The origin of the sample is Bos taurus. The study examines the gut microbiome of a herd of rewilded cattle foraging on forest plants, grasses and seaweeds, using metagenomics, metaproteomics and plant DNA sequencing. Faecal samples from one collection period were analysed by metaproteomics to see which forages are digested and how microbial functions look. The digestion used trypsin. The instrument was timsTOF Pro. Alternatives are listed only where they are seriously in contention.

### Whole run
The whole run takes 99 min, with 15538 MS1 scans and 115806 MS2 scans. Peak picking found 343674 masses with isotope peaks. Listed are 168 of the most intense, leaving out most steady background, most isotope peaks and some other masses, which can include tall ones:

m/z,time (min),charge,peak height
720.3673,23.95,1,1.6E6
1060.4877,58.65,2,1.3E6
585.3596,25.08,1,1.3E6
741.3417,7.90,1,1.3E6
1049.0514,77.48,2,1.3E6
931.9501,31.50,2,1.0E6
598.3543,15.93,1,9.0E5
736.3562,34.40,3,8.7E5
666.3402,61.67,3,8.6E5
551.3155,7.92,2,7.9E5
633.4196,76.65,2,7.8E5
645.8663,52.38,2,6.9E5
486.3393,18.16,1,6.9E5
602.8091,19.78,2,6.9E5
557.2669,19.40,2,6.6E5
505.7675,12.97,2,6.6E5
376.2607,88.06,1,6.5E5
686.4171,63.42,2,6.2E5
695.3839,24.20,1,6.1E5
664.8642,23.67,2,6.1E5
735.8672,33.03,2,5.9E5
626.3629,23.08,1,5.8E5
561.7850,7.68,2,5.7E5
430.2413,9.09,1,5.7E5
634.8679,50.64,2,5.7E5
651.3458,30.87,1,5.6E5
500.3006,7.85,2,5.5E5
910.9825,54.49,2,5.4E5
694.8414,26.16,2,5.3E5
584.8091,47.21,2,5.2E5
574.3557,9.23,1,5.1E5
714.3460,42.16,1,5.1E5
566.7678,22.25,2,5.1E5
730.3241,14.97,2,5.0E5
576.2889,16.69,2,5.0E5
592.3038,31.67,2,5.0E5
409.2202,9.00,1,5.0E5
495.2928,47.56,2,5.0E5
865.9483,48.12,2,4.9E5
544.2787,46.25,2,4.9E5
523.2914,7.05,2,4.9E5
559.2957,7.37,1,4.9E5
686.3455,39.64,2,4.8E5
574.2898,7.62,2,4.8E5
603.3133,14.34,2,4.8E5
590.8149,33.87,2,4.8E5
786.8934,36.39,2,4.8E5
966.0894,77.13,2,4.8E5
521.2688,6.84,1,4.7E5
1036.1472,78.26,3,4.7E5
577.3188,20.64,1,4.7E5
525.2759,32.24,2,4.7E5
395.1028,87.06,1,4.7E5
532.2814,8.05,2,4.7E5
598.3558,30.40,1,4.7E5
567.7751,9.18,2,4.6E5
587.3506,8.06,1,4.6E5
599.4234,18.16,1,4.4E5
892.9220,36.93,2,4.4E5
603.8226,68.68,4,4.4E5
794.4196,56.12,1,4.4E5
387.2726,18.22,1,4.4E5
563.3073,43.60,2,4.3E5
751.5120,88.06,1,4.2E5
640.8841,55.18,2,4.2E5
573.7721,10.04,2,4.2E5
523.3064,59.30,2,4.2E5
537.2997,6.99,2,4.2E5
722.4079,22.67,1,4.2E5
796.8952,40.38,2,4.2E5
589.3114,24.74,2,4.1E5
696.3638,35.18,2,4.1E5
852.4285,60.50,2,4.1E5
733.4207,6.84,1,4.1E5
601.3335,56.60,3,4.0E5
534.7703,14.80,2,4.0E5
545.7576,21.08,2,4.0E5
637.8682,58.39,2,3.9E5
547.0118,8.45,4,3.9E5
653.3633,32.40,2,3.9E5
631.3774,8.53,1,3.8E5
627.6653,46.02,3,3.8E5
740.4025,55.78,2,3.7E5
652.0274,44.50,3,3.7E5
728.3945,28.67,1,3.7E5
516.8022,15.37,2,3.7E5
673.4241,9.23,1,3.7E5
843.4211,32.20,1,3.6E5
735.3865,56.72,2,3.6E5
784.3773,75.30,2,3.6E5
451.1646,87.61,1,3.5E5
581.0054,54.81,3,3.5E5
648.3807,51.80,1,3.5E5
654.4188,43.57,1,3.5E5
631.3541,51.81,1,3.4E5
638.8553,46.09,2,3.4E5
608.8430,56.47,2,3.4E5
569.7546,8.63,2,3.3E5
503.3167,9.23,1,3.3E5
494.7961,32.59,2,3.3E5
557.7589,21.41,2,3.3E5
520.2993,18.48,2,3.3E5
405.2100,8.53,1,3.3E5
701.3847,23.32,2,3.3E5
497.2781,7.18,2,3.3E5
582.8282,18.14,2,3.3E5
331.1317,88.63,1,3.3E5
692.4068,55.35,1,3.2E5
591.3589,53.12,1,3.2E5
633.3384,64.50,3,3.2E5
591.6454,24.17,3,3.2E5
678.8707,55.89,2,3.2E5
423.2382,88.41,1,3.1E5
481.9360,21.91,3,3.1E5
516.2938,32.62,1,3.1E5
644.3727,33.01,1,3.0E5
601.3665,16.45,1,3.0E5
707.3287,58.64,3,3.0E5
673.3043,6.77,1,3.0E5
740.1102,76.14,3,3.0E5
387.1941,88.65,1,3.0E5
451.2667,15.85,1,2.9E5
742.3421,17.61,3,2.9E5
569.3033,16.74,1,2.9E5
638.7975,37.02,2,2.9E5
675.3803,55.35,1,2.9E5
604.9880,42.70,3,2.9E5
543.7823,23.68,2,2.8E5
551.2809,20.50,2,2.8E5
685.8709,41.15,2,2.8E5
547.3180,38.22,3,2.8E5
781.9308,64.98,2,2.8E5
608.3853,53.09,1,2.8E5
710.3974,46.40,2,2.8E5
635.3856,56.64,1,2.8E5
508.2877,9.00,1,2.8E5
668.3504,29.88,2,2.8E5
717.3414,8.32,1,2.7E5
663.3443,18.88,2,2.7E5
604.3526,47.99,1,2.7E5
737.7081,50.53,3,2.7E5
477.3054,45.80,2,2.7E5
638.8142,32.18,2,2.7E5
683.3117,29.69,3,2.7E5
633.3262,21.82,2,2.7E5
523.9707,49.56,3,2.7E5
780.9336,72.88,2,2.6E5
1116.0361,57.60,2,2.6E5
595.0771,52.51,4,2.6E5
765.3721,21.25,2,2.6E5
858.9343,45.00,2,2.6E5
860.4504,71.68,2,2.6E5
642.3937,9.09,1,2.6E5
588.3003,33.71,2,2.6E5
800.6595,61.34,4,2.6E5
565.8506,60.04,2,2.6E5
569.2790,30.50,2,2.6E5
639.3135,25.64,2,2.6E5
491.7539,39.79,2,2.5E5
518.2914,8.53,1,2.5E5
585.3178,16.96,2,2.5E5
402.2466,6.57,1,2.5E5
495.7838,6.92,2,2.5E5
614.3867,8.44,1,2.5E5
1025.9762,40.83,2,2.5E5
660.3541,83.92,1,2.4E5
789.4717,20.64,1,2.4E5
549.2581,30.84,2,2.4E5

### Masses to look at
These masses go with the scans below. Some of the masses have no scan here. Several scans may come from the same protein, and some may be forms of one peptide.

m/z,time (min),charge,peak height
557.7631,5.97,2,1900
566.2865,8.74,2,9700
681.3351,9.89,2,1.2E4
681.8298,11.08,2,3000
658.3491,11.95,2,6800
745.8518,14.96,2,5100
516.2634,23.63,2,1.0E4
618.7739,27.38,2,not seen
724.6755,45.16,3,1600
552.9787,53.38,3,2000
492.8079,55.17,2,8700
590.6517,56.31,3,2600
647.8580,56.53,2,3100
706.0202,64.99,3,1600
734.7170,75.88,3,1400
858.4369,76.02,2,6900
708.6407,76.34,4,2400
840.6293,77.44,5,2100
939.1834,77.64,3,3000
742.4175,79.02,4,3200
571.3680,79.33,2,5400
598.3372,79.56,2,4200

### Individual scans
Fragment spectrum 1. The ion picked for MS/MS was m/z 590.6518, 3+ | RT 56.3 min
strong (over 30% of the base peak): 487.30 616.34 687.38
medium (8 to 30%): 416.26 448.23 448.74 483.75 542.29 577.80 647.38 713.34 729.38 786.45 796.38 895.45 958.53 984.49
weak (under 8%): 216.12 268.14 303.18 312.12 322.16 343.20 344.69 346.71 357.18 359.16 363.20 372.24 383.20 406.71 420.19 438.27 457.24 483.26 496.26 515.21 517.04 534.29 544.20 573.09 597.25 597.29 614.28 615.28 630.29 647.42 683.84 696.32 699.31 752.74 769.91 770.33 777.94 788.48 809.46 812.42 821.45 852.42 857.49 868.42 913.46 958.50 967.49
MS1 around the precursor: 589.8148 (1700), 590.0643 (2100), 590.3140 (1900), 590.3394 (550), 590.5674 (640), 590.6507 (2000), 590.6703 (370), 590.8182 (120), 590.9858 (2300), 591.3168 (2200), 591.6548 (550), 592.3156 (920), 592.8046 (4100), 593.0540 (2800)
Candidates: not identified

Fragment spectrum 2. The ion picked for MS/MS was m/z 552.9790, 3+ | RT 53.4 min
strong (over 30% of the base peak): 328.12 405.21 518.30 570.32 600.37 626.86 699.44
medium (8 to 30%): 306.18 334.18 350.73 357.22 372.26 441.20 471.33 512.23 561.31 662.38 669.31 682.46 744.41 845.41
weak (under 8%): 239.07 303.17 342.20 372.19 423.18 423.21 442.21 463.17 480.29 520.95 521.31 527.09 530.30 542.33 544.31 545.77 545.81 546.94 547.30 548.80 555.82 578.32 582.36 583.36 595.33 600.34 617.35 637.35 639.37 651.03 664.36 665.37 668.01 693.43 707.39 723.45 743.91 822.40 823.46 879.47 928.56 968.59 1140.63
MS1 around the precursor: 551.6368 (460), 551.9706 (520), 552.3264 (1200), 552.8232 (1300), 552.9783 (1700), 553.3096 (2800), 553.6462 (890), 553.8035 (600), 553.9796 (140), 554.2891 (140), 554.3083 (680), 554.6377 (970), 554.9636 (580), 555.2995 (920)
Candidates:
1. [+57.0215]-IYALPDDLVEVKPK [fairly high]
Protein: Plastin-1 (PLS1, A6H742)
Explained peaks:
306.18	a2
328.12	internal PDD
334.18	b2
342.20	internal LVE
357.22	internal EVK
372.26	y3
405.21	b3
441.20	internal LPDD
471.33	y4
518.30	b4
547.30	prec-NH3^3
561.31	y10-H2O^2
570.32	y10^2
582.36	y5-H2O
600.37	y5
626.86	y11^2
662.38	y12^2
669.31	internal PDDLVE
699.44	y6
707.39	b12^2
743.91	y13^2
845.41	b7

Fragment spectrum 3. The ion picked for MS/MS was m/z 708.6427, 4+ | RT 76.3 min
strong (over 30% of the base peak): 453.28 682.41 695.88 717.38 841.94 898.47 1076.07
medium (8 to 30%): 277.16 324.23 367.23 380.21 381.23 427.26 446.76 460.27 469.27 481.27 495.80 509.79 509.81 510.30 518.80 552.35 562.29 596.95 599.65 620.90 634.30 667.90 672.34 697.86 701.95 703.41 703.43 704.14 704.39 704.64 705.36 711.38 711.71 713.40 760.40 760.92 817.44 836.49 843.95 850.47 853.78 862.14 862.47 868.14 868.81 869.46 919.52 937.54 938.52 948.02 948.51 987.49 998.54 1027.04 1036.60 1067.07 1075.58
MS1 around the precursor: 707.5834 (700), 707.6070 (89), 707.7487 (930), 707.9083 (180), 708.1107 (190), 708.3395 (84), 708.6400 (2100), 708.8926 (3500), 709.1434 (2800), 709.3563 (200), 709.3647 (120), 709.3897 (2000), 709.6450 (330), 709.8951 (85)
Candidates:
1. TKPLLEPGTVLYEGELLQFAEDIKK [fairly high]
Protein: Niban apoptosis regulator 1 (NIBAN1, F1N2F1)
Explained peaks:
277.16	internal LY
324.23	internal PLL
381.23	b7-H2O^2
460.27	b9-H2O^2
469.27	b9^2
509.81	b10-H2O^2
510.30	b10-NH3^2
518.80	b10^2
682.41	b6
695.88	y12^2
703.41	y6
704.14	prec-H2O^4
704.39	prec-NH3^4
704.64	prec-NH3^4 13C
717.38	y19^3
760.40	y13^2
836.49	b8
841.94	y14^2
850.47	y7
862.47	b16-NH3^2
868.14	y23^3
898.47	y15^2
919.52	b9-H2O
937.54	b9
948.02	y16^2
998.54	y17^2
1027.04	y18^2
1036.60	b10
1067.07	y19-NH3^2
1075.58	y19^2
1076.07	y19^2 13C

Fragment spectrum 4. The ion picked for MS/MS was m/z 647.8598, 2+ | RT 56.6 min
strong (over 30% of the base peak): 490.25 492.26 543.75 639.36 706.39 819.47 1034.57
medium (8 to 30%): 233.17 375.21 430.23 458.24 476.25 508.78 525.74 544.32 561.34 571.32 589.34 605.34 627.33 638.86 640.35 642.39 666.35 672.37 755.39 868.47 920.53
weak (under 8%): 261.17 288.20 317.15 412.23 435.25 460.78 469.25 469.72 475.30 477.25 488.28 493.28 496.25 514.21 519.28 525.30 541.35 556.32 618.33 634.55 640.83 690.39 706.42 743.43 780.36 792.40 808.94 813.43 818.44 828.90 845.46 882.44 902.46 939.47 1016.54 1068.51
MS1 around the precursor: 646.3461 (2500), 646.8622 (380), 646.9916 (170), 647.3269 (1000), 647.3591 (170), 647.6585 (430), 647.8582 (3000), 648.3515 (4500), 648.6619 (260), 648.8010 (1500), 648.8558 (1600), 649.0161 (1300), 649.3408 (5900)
Candidates:
1. FLNTLTLGM[+15.9949]IR [high]
Protein: 3-hydroxyisobutyryl-CoA hydrolase, mitochondrial (HIBCH, Q2HJ73)
Explained peaks:
233.17	a2
288.20	y2
375.21	b3
430.23	internal NTLT
435.25	y3
458.24	b4-H2O
476.25	b4
492.26	y4
508.78	y9-H2O^2
541.35	y5-CH4SO
561.34	a5
571.32	b5-H2O
589.34	b5
605.34	y5
638.86	prec-H2O^2
639.36	prec-NH3^2
672.37	b6-H2O
690.39	b6
706.39	y6
819.47	y7
920.53	y8
1016.54	y9-H2O
1034.57	y9

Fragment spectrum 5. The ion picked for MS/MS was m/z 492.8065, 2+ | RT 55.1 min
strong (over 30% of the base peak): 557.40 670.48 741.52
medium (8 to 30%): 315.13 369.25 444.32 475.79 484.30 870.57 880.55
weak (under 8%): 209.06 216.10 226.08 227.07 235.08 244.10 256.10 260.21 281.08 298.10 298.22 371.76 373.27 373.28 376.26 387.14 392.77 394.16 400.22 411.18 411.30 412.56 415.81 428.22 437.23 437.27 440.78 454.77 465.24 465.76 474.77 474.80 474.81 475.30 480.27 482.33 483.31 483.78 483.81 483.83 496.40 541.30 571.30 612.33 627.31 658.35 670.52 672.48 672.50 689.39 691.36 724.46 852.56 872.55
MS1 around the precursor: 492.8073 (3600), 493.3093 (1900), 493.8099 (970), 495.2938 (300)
Candidates:
1. NEALIALLK [high]
Protein: Plastin-1 (PLS1, A6H742)
Explained peaks:
216.10	a2
226.08	b2-H2O
227.07	b2-NH3
244.10	b2
298.10	b3-NH3
298.22	internal ALI
315.13	b3
369.25	internal ALIA
373.28	y3
400.22	a4
411.30	internal LIAL
428.22	b4
444.32	y4
483.81	prec-H2O^2
484.30	prec-NH3^2
541.30	b5
557.40	y5
612.33	b6
670.48	y6
741.52	y7
852.56	y8-H2O
870.57	y8

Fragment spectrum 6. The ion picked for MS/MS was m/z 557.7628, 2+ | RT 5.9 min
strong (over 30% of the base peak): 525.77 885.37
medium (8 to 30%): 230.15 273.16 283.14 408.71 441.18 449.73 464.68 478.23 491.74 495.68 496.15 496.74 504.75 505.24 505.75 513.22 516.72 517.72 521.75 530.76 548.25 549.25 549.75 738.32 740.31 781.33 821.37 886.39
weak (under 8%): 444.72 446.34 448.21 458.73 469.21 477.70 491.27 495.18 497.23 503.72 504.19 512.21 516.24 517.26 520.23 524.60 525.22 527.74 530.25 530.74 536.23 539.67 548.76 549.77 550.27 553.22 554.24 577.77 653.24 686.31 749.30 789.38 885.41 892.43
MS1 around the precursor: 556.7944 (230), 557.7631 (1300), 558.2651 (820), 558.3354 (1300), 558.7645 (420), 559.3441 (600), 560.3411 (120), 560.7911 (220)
Candidates: unknown

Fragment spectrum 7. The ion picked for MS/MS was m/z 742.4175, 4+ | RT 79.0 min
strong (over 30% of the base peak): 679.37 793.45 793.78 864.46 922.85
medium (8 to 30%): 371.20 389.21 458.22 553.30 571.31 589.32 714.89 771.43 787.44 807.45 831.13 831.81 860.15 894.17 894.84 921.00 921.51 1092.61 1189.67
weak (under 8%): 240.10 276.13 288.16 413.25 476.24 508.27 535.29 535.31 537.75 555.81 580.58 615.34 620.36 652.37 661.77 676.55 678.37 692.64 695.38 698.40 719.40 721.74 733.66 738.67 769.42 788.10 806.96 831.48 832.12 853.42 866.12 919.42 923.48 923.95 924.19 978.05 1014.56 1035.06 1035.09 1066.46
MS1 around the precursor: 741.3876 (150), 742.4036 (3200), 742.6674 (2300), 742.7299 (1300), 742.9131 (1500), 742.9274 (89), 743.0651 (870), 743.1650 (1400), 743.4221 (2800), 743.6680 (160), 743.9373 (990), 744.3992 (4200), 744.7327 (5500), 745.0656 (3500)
Candidates:
1. SISTSLPVLDLIDAIAPNAVRQEM[+15.9949]IKR [fairly high]
Protein: Plastin-1 (PLS1, A6H742)
Explained peaks:
288.16	b3
371.20	b4-H2O
389.21	b4
458.22	b5-H2O
476.24	b5
571.31	b6-H2O
589.32	b6
679.37	y11^2
714.89	y12^2
771.43	y13^2
793.45	y21^3
793.78	y21^3 13C
806.96	y14^2
807.45	y14^2 13C
831.13	y22^3
860.15	y23^3
864.46	y15^2
921.00	y16^2
922.85	y25^3
1035.06	y18^2
1189.67	y21^2

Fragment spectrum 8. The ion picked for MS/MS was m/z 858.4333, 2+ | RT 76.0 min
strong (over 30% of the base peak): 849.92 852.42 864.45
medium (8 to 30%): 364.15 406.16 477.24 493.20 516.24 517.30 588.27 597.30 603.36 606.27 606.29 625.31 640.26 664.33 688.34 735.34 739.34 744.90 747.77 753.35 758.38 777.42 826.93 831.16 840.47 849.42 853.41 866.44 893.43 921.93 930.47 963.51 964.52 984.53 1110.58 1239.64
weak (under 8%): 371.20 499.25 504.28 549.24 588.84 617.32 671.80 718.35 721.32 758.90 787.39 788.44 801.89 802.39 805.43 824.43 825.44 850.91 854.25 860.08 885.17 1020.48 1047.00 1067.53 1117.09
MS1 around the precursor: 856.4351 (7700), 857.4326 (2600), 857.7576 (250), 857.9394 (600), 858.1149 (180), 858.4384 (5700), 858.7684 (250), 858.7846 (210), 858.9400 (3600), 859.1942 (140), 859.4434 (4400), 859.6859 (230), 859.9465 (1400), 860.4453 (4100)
Candidates:
1. ISFEEFVSLM[+15.9949]QELK [high]
Protein: Plastin-1 (PLS1, A6H742)
Explained peaks:
364.15	internal SFE
406.16	internal FEE
477.24	b4
493.20	internal SFEE
517.30	y4
588.27	b5-H2O
606.27	b5
664.33	y5
735.34	b6-H2O
753.35	b6
758.38	y12^2
777.42	y6
801.89	y13^2
802.39	y13^2 13C
849.42	prec-H2O^2
849.92	prec-NH3^2
852.42	b7
864.45	y7
963.51	y8
964.52	y8 13C
1110.58	y9
1239.64	y10

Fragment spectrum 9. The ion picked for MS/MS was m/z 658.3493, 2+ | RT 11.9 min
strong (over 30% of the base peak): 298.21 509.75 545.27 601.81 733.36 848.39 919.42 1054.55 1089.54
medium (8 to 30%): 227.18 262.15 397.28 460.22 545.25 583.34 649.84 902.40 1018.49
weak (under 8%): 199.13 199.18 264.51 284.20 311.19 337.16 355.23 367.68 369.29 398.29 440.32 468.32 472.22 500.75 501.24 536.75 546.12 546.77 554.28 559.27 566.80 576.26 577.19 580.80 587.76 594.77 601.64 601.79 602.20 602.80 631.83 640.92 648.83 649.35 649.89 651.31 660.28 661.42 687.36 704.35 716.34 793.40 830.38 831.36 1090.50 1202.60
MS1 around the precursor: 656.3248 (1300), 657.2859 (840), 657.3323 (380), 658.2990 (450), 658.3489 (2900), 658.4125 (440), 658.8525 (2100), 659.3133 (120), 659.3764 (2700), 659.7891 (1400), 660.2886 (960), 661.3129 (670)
Candidates:
1. ILAVADNNKDSR [high]
Protein: Plastin-1 (PLS1, A6H742)
Explained peaks:
199.18	a2
227.18	b2
262.15	y2
284.20	internal LAV
298.21	b3
355.23	internal LAVA
369.29	a4
397.28	b4
440.32	a5
460.22	y8^2
468.32	b5
500.75	y9-H2O^2
501.24	y9-NH3^2
509.75	y9^2
536.75	y10-NH3^2
545.27	y10^2
583.34	b6
601.81	y11^2
649.35	prec-H2O^2
649.84	prec-NH3^2
716.34	y6-NH3
733.36	y6
830.38	y7-H2O
831.36	y7-NH3
848.39	y7
902.40	y8-NH3
919.42	y8
1018.49	y9
1054.55	b10
1089.54	y10
1202.60	y11

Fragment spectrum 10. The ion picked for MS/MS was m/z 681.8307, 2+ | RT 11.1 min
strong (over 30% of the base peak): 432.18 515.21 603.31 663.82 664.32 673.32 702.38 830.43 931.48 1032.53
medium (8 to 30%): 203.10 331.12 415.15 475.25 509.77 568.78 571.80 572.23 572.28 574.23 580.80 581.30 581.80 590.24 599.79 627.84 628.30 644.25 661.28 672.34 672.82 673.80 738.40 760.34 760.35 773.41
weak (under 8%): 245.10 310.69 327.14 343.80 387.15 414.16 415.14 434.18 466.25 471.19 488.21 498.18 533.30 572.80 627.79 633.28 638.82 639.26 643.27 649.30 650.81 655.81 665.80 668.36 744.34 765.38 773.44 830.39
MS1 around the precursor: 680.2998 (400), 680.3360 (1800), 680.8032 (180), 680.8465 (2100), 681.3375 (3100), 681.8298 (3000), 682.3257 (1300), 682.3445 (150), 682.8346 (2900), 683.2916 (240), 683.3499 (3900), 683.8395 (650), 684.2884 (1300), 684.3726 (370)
Candidates:
1. SN[+0.9840]QTTGAVQDNVK [fairly high]
Protein: Aquaporin-1 (AQP1, P47865)
Explained peaks:
203.10	internal TT
331.12	b3
414.16	b4-H2O
415.15	b4-NH3
432.18	b4
466.25	y9^2
475.25	y4
515.21	b5-H2O
571.80	y11-H2O^2
572.23	b6-H2O
572.28	y11-NH3^2
580.80	y11^2
581.30	y11^2 13C
590.24	b6
603.31	y5
633.28	a7
643.27	b7-H2O
644.25	b7-NH3
661.28	b7
672.82	prec-H2O^2
673.32	prec-NH3^2
702.38	y6
760.35	b8
773.41	y7
830.43	y8
931.48	y9
1032.53	y10

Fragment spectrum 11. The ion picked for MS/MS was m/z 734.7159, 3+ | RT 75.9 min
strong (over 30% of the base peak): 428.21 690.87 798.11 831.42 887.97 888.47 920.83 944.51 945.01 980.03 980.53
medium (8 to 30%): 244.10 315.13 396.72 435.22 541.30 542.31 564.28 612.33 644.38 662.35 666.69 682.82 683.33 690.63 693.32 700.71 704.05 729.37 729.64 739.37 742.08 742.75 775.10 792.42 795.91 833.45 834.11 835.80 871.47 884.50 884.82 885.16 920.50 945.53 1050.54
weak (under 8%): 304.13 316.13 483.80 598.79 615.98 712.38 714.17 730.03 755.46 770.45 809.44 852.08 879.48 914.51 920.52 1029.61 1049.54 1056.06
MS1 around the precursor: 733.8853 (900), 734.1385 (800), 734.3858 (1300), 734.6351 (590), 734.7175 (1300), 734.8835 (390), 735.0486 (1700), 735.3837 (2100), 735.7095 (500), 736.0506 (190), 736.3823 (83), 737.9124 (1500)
Relative to scan 5, this peptide measures about 1217.53 Da heavier. Shared peaks include scan 5's b2, b3, b4, b5 and b6.
Candidates:
1. NEALIALLKEGEDLEELM[+15.9949]R [high]
Protein: Plastin-1 (PLS1, A6H742)
Explained peaks:
244.10	b2
315.13	b3
428.21	b4
483.80	b9^2
541.30	b5
564.28	y4
612.33	b6
682.82	y11^2
683.33	y11^2 13C
693.32	y5
739.37	y12^2
795.91	y13^2
831.42	y14^2
887.97	y15^2
888.47	y15^2 13C
944.51	y16^2
945.01	y16^2 13C
980.03	y17^2
980.53	y17^2 13C

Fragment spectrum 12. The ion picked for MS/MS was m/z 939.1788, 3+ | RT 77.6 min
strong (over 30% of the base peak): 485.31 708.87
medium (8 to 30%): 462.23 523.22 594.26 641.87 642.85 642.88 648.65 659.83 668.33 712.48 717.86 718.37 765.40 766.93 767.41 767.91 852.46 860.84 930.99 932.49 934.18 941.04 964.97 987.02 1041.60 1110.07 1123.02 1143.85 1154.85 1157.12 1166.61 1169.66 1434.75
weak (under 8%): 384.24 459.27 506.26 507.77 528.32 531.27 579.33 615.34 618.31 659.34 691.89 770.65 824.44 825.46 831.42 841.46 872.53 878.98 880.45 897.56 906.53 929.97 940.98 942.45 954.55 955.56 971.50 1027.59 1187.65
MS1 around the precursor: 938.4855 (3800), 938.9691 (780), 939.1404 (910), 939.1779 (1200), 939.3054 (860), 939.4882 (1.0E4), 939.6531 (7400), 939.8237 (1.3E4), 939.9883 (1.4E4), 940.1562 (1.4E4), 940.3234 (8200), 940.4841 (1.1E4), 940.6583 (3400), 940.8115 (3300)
Candidates:
1. M[+15.9949]VEFAGLQDKVTVVLGASQDIIPQLK [fairly high]
Protein: Catechol O-methyltransferase (COMT, A7MBI7)
Explained peaks:
485.31	y4
523.22	b4
594.26	b5
641.87	y12^2
659.34	b12-H2O^2
659.83	b12-NH3^2
668.33	b12^2
708.87	b13-H2O^2
717.86	b13^2
718.37	b13^2 13C
767.41	b14^2
767.91	b14^2 13C
852.46	b16^2
878.98	b17-H2O^2
954.55	y8
955.56	y8 13C
987.02	b19-NH3^2
1041.60	y9
1157.12	b22-H2O^2
1169.66	y11
1434.75	b13

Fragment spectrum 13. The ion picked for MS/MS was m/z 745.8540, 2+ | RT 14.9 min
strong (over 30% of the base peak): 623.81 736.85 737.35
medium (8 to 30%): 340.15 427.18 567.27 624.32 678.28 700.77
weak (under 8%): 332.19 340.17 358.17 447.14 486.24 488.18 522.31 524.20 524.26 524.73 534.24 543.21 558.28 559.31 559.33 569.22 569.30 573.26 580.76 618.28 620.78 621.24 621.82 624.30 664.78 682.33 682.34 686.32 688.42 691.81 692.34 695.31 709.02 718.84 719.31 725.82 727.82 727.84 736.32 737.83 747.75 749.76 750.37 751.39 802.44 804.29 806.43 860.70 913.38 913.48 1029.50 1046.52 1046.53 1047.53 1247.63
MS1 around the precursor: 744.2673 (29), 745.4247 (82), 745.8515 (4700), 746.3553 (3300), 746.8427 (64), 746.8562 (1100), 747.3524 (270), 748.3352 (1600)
Candidates:
1. EDLSDEDKLNNAK [high]
Protein: Plastin-1 (PLS1, A6H742)
Explained peaks:
332.19	y3
340.15	b3-H2O
358.17	b3
427.18	b4-H2O
558.28	y10-H2O^2
559.31	y5
567.27	y10^2
623.81	y11^2
736.85	prec-H2O^2
737.35	prec-NH3^2
802.44	y7
804.29	b7
913.48	y8-H2O
1029.50	y9-NH3
1046.52	y9

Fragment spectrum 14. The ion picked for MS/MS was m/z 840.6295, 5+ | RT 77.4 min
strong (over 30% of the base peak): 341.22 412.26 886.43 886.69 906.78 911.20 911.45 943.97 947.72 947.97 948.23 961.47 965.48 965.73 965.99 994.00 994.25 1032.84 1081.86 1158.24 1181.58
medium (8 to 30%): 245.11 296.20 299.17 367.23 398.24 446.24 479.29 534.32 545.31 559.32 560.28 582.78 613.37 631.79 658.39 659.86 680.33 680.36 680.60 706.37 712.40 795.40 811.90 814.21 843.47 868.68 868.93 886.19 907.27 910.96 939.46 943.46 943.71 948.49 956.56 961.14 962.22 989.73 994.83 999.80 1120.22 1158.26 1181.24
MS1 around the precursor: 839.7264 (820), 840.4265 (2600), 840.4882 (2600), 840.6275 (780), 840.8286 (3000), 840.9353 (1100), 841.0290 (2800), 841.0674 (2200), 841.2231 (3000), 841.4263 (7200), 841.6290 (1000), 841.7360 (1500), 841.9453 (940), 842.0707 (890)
Candidates:
1. LNLAFVANLFNTYPGLHKPDNNDIDVNLLEGESKEER [fairly high]
Protein: Plastin-1 (PLS1, A6H742)
Explained peaks:
299.17	internal NLA
341.22	b3
412.26	b4
446.24	internal NLAF
559.32	b5
658.39	b6
712.40	b7-NH3
843.47	b8
906.78	y24^3
956.56	b9
961.14	y25^3
961.47	y25^3 13C
994.83	y26^3
1032.84	y27^3
1081.86	y28^3
1181.24	y31^3
1181.58	y31^3 13C

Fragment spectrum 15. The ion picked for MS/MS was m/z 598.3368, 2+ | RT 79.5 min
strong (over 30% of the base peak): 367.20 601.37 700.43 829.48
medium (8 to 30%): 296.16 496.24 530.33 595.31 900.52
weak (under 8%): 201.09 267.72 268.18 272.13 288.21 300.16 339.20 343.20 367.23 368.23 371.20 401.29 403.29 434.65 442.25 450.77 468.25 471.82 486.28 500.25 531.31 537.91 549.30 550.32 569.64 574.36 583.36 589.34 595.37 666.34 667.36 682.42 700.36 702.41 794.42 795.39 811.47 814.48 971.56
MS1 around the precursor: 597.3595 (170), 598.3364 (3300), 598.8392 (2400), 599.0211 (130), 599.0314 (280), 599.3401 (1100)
Candidates: no reliable match

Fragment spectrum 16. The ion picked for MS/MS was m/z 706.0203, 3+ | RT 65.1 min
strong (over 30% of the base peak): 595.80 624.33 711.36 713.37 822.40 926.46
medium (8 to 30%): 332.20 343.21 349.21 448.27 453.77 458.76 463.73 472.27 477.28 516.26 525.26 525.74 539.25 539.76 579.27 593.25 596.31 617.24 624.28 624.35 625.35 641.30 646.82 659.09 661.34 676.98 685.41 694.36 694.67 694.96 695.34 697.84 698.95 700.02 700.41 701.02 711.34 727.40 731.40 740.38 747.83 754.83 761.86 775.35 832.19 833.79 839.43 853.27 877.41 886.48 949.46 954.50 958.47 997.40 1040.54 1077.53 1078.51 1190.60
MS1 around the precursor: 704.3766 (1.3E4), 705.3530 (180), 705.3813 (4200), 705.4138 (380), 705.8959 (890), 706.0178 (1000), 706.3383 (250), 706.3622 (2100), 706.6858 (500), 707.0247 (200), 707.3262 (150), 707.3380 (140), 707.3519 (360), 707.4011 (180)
Candidates:
1. SLFEKEVDELSQSFQTTK [fairly high]
Protein: Niban apoptosis regulator 1 (NIBAN1, F1N2F1)
Explained peaks:
349.21	y3
463.73	y8^2
595.80	b10^2
624.33	y5
700.02	prec-H2O^3
711.36	y6
822.40	y7-NH3
839.43	y7
926.46	y8
949.46	y16-H2O^2
958.47	y16^2
1190.60	b10

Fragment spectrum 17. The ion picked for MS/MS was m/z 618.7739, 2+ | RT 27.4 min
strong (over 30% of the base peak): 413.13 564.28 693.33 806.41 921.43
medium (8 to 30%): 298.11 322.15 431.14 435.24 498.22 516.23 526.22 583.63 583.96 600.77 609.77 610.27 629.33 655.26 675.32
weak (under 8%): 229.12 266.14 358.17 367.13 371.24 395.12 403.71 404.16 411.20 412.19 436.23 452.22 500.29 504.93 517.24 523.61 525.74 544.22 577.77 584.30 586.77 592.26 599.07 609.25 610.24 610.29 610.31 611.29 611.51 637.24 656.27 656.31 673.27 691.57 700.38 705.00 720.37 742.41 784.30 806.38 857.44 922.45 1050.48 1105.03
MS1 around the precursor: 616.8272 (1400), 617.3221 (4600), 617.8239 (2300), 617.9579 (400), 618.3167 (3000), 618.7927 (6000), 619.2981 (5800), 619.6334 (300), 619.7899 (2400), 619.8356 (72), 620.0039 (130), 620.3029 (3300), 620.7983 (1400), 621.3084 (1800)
Candidates:
1. EGEDLEELM[+15.9949]R [high]
Protein: Plastin-1 (PLS1, A6H742)
Explained peaks:
298.11	b3-H2O
322.15	y2
371.24	y3-CH4SO
403.71	y6^2
413.13	b4-H2O
431.14	b4
435.24	y3
500.29	y4-CH4SO
516.23	a5
525.74	y8^2
526.22	b5-H2O
544.22	b5
564.28	y4
586.77	prec-CH4SO^2
609.77	prec-H2O^2
610.27	prec-H2O^2 13C
629.33	y5-CH4SO
655.26	b6-H2O
673.27	b6
675.32	y5-H2O
693.33	y5
742.41	y6-CH4SO
784.30	b7-H2O
806.41	y6
857.44	y7-CH4SO
921.43	y7
1050.48	y8

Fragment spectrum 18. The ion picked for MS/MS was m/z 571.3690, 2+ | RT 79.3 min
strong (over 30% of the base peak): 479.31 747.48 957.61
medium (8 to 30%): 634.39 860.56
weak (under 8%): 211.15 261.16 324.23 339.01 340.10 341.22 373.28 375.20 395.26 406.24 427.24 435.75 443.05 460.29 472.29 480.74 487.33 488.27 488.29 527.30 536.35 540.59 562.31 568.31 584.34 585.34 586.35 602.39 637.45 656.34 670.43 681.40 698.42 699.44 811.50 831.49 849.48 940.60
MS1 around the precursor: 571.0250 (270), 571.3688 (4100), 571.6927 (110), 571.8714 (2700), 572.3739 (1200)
Candidates:
1. ALPLLFNLLK [high]
Protein: NLR family member X1 (NLRX1, A7MB19)
Explained peaks:
341.22	internal NLL
373.28	y3
375.20	internal LFN
395.26	b4
479.31	y8^2
487.33	y4
585.34	internal PLLFN
634.39	y5
698.42	internal PLLFNL
747.48	y6
860.56	y7
957.61	y8

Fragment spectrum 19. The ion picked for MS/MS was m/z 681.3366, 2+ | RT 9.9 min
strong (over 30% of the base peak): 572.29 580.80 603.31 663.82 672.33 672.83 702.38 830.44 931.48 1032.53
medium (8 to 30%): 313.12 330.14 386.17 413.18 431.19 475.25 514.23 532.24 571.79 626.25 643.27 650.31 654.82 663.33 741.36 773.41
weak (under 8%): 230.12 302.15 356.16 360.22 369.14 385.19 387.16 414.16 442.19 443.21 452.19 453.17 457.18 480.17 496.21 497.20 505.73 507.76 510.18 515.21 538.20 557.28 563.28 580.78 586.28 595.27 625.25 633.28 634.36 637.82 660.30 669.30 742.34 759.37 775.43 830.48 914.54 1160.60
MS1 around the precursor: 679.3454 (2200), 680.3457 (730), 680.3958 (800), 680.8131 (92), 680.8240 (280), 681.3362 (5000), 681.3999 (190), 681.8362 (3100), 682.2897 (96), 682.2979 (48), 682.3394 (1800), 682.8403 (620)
Against scan 10, the neutral mass is about 0.99 Da lighter. Recurring here: that scan's y4, y5, y6, y7, y8, y9, y10 and y11^2. Moved by the same mass: that scan's b3 to 330.14, b4 to 431.19, b7 to 660.30, b8 to 759.37.
Candidates:
1. SNQTTGAVQDNVK [high]
Protein: Aquaporin-1 (AQP1, P47865)
Explained peaks:
302.15	a3
313.12	b3-NH3
330.14	b3
360.22	y3
413.18	b4-H2O
414.16	b4-NH3
431.19	b4
475.25	y4
507.76	y10-H2O^2
514.23	b5-H2O
515.21	b5-NH3
532.24	b5
571.79	y11-H2O^2
572.29	y11-NH3^2
580.80	y11^2
586.28	y5-NH3
603.31	y5
637.82	y12^2
643.27	b7-NH3
660.30	b7
672.33	prec-H2O^2
672.83	prec-NH3^2
702.38	y6
741.36	b8-H2O
742.34	b8-NH3
759.37	b8
773.41	y7
830.44	y8
931.48	y9
1032.53	y10
1160.60	y11

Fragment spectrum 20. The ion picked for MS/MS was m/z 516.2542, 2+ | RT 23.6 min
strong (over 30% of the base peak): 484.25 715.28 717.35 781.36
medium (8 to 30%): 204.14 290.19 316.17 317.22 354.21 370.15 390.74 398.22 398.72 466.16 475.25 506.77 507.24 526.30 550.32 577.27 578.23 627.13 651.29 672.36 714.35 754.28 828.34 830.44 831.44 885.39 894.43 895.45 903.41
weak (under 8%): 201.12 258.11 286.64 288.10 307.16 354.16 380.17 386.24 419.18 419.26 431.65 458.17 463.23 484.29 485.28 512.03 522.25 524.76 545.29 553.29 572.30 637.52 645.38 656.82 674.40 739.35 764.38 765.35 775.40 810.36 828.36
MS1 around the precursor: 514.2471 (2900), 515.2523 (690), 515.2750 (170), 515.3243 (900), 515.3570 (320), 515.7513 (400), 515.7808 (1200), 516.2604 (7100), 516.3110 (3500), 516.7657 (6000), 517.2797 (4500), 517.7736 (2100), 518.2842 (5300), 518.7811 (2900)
Candidates:
1. HLM[+15.9949]W[+15.9949]DLGK [low]
Protein: Succinate dehydrogenase cytochrome b560 subunit, mitochondrial (SDHC, P35720), if the peptide is right
Explained peaks:
204.14	y2
317.22	y3
380.17	b3-H2O
484.25	prec-CH4SO^2
507.24	prec-H2O^2
578.23	internal LM[+15.9949]W[+15.9949]D
651.29	b5-CH4SO
715.28	b5
781.36	y6
810.36	b6-H2O
828.36	b6
830.44	y7-CH4SO
831.44	y7-CH4SO 13C
885.39	b7
894.43	y7

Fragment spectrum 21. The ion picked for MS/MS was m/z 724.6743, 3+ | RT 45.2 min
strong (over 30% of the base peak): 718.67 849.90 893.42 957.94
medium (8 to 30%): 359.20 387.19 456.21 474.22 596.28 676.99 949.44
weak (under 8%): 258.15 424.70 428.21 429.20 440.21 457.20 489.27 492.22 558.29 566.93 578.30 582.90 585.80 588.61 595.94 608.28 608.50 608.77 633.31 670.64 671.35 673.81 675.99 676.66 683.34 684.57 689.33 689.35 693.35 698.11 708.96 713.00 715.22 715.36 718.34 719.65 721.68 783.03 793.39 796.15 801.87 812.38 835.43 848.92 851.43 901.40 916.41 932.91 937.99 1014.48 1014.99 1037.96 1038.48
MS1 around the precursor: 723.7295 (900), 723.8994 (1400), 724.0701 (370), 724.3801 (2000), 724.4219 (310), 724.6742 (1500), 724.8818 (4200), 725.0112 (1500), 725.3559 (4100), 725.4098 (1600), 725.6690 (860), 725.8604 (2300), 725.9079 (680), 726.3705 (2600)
Candidates:
1. GSLESPATDVFGYTEEGEKR [fairly high]
Protein: 26S proteasome non-ATPase regulatory subunit 12 (PSMD12, Q2KJ25)
Explained peaks:
258.15	b3
359.20	a4
387.19	b4
456.21	b5-H2O
474.22	b5
608.28	y10^2
676.66	y18^3
718.67	prec-H2O^3
849.90	y15^2
893.42	y16^2
949.44	y17-NH3^2
957.94	y17^2
1014.48	y18^2
1014.99	y18^2 13C

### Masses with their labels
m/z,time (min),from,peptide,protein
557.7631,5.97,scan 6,unknown,-
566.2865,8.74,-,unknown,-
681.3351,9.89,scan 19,SNQTTGAVQDNVK,AQP1
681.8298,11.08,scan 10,SN[+0.9840]QTTGAVQDNVK,AQP1
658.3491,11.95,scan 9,ILAVADNNKDSR,PLS1
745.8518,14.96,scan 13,EDLSDEDKLNNAK,PLS1
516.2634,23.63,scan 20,HLM[+15.9949]W[+15.9949]DLGK (uncertain),"SDHC, if the peptide is right"
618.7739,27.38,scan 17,EGEDLEELM[+15.9949]R,PLS1
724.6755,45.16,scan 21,GSLESPATDVFGYTEEGEKR,PSMD12
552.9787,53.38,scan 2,[+57.0215]-IYALPDDLVEVKPK,PLS1
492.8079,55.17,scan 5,NEALIALLK,PLS1
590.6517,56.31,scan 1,unknown,-
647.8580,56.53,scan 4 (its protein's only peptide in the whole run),FLNTLTLGM[+15.9949]IR,HIBCH (rests on one peptide)
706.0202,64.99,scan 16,SLFEKEVDELSQSFQTTK,NIBAN1
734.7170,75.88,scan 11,NEALIALLKEGEDLEELM[+15.9949]R,PLS1
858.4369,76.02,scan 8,ISFEEFVSLM[+15.9949]QELK,PLS1
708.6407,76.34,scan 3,TKPLLEPGTVLYEGELLQFAEDIKK,NIBAN1
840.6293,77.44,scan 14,LNLAFVANLFNTYPGLHKPDNNDIDVNLLEGESKEER,PLS1
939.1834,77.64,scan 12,M[+15.9949]VEFAGLQDKVTVVLGASQDIIPQLK,COMT
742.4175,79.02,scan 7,SISTSLPVLDLIDAIAPNAVRQEM[+15.9949]IKR,PLS1
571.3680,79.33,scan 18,ALPLLFNLLK,NLRX1
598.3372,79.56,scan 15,unknown,-

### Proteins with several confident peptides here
- Scans 2, 5, 7, 8, 9, 11, 13, 14 and 17: 9 peptides of Plastin-1 (PLS1, A6H742). These scans cover residues 59-84, 247-265, 364-400, 547-586 and 599-612 of its 630 residues.
- Scans 3 and 16: 2 peptides of Niban apoptosis regulator 1 (NIBAN1, F1N2F1). These scans cover residues 166-190 and 472-489 of its 1038 residues.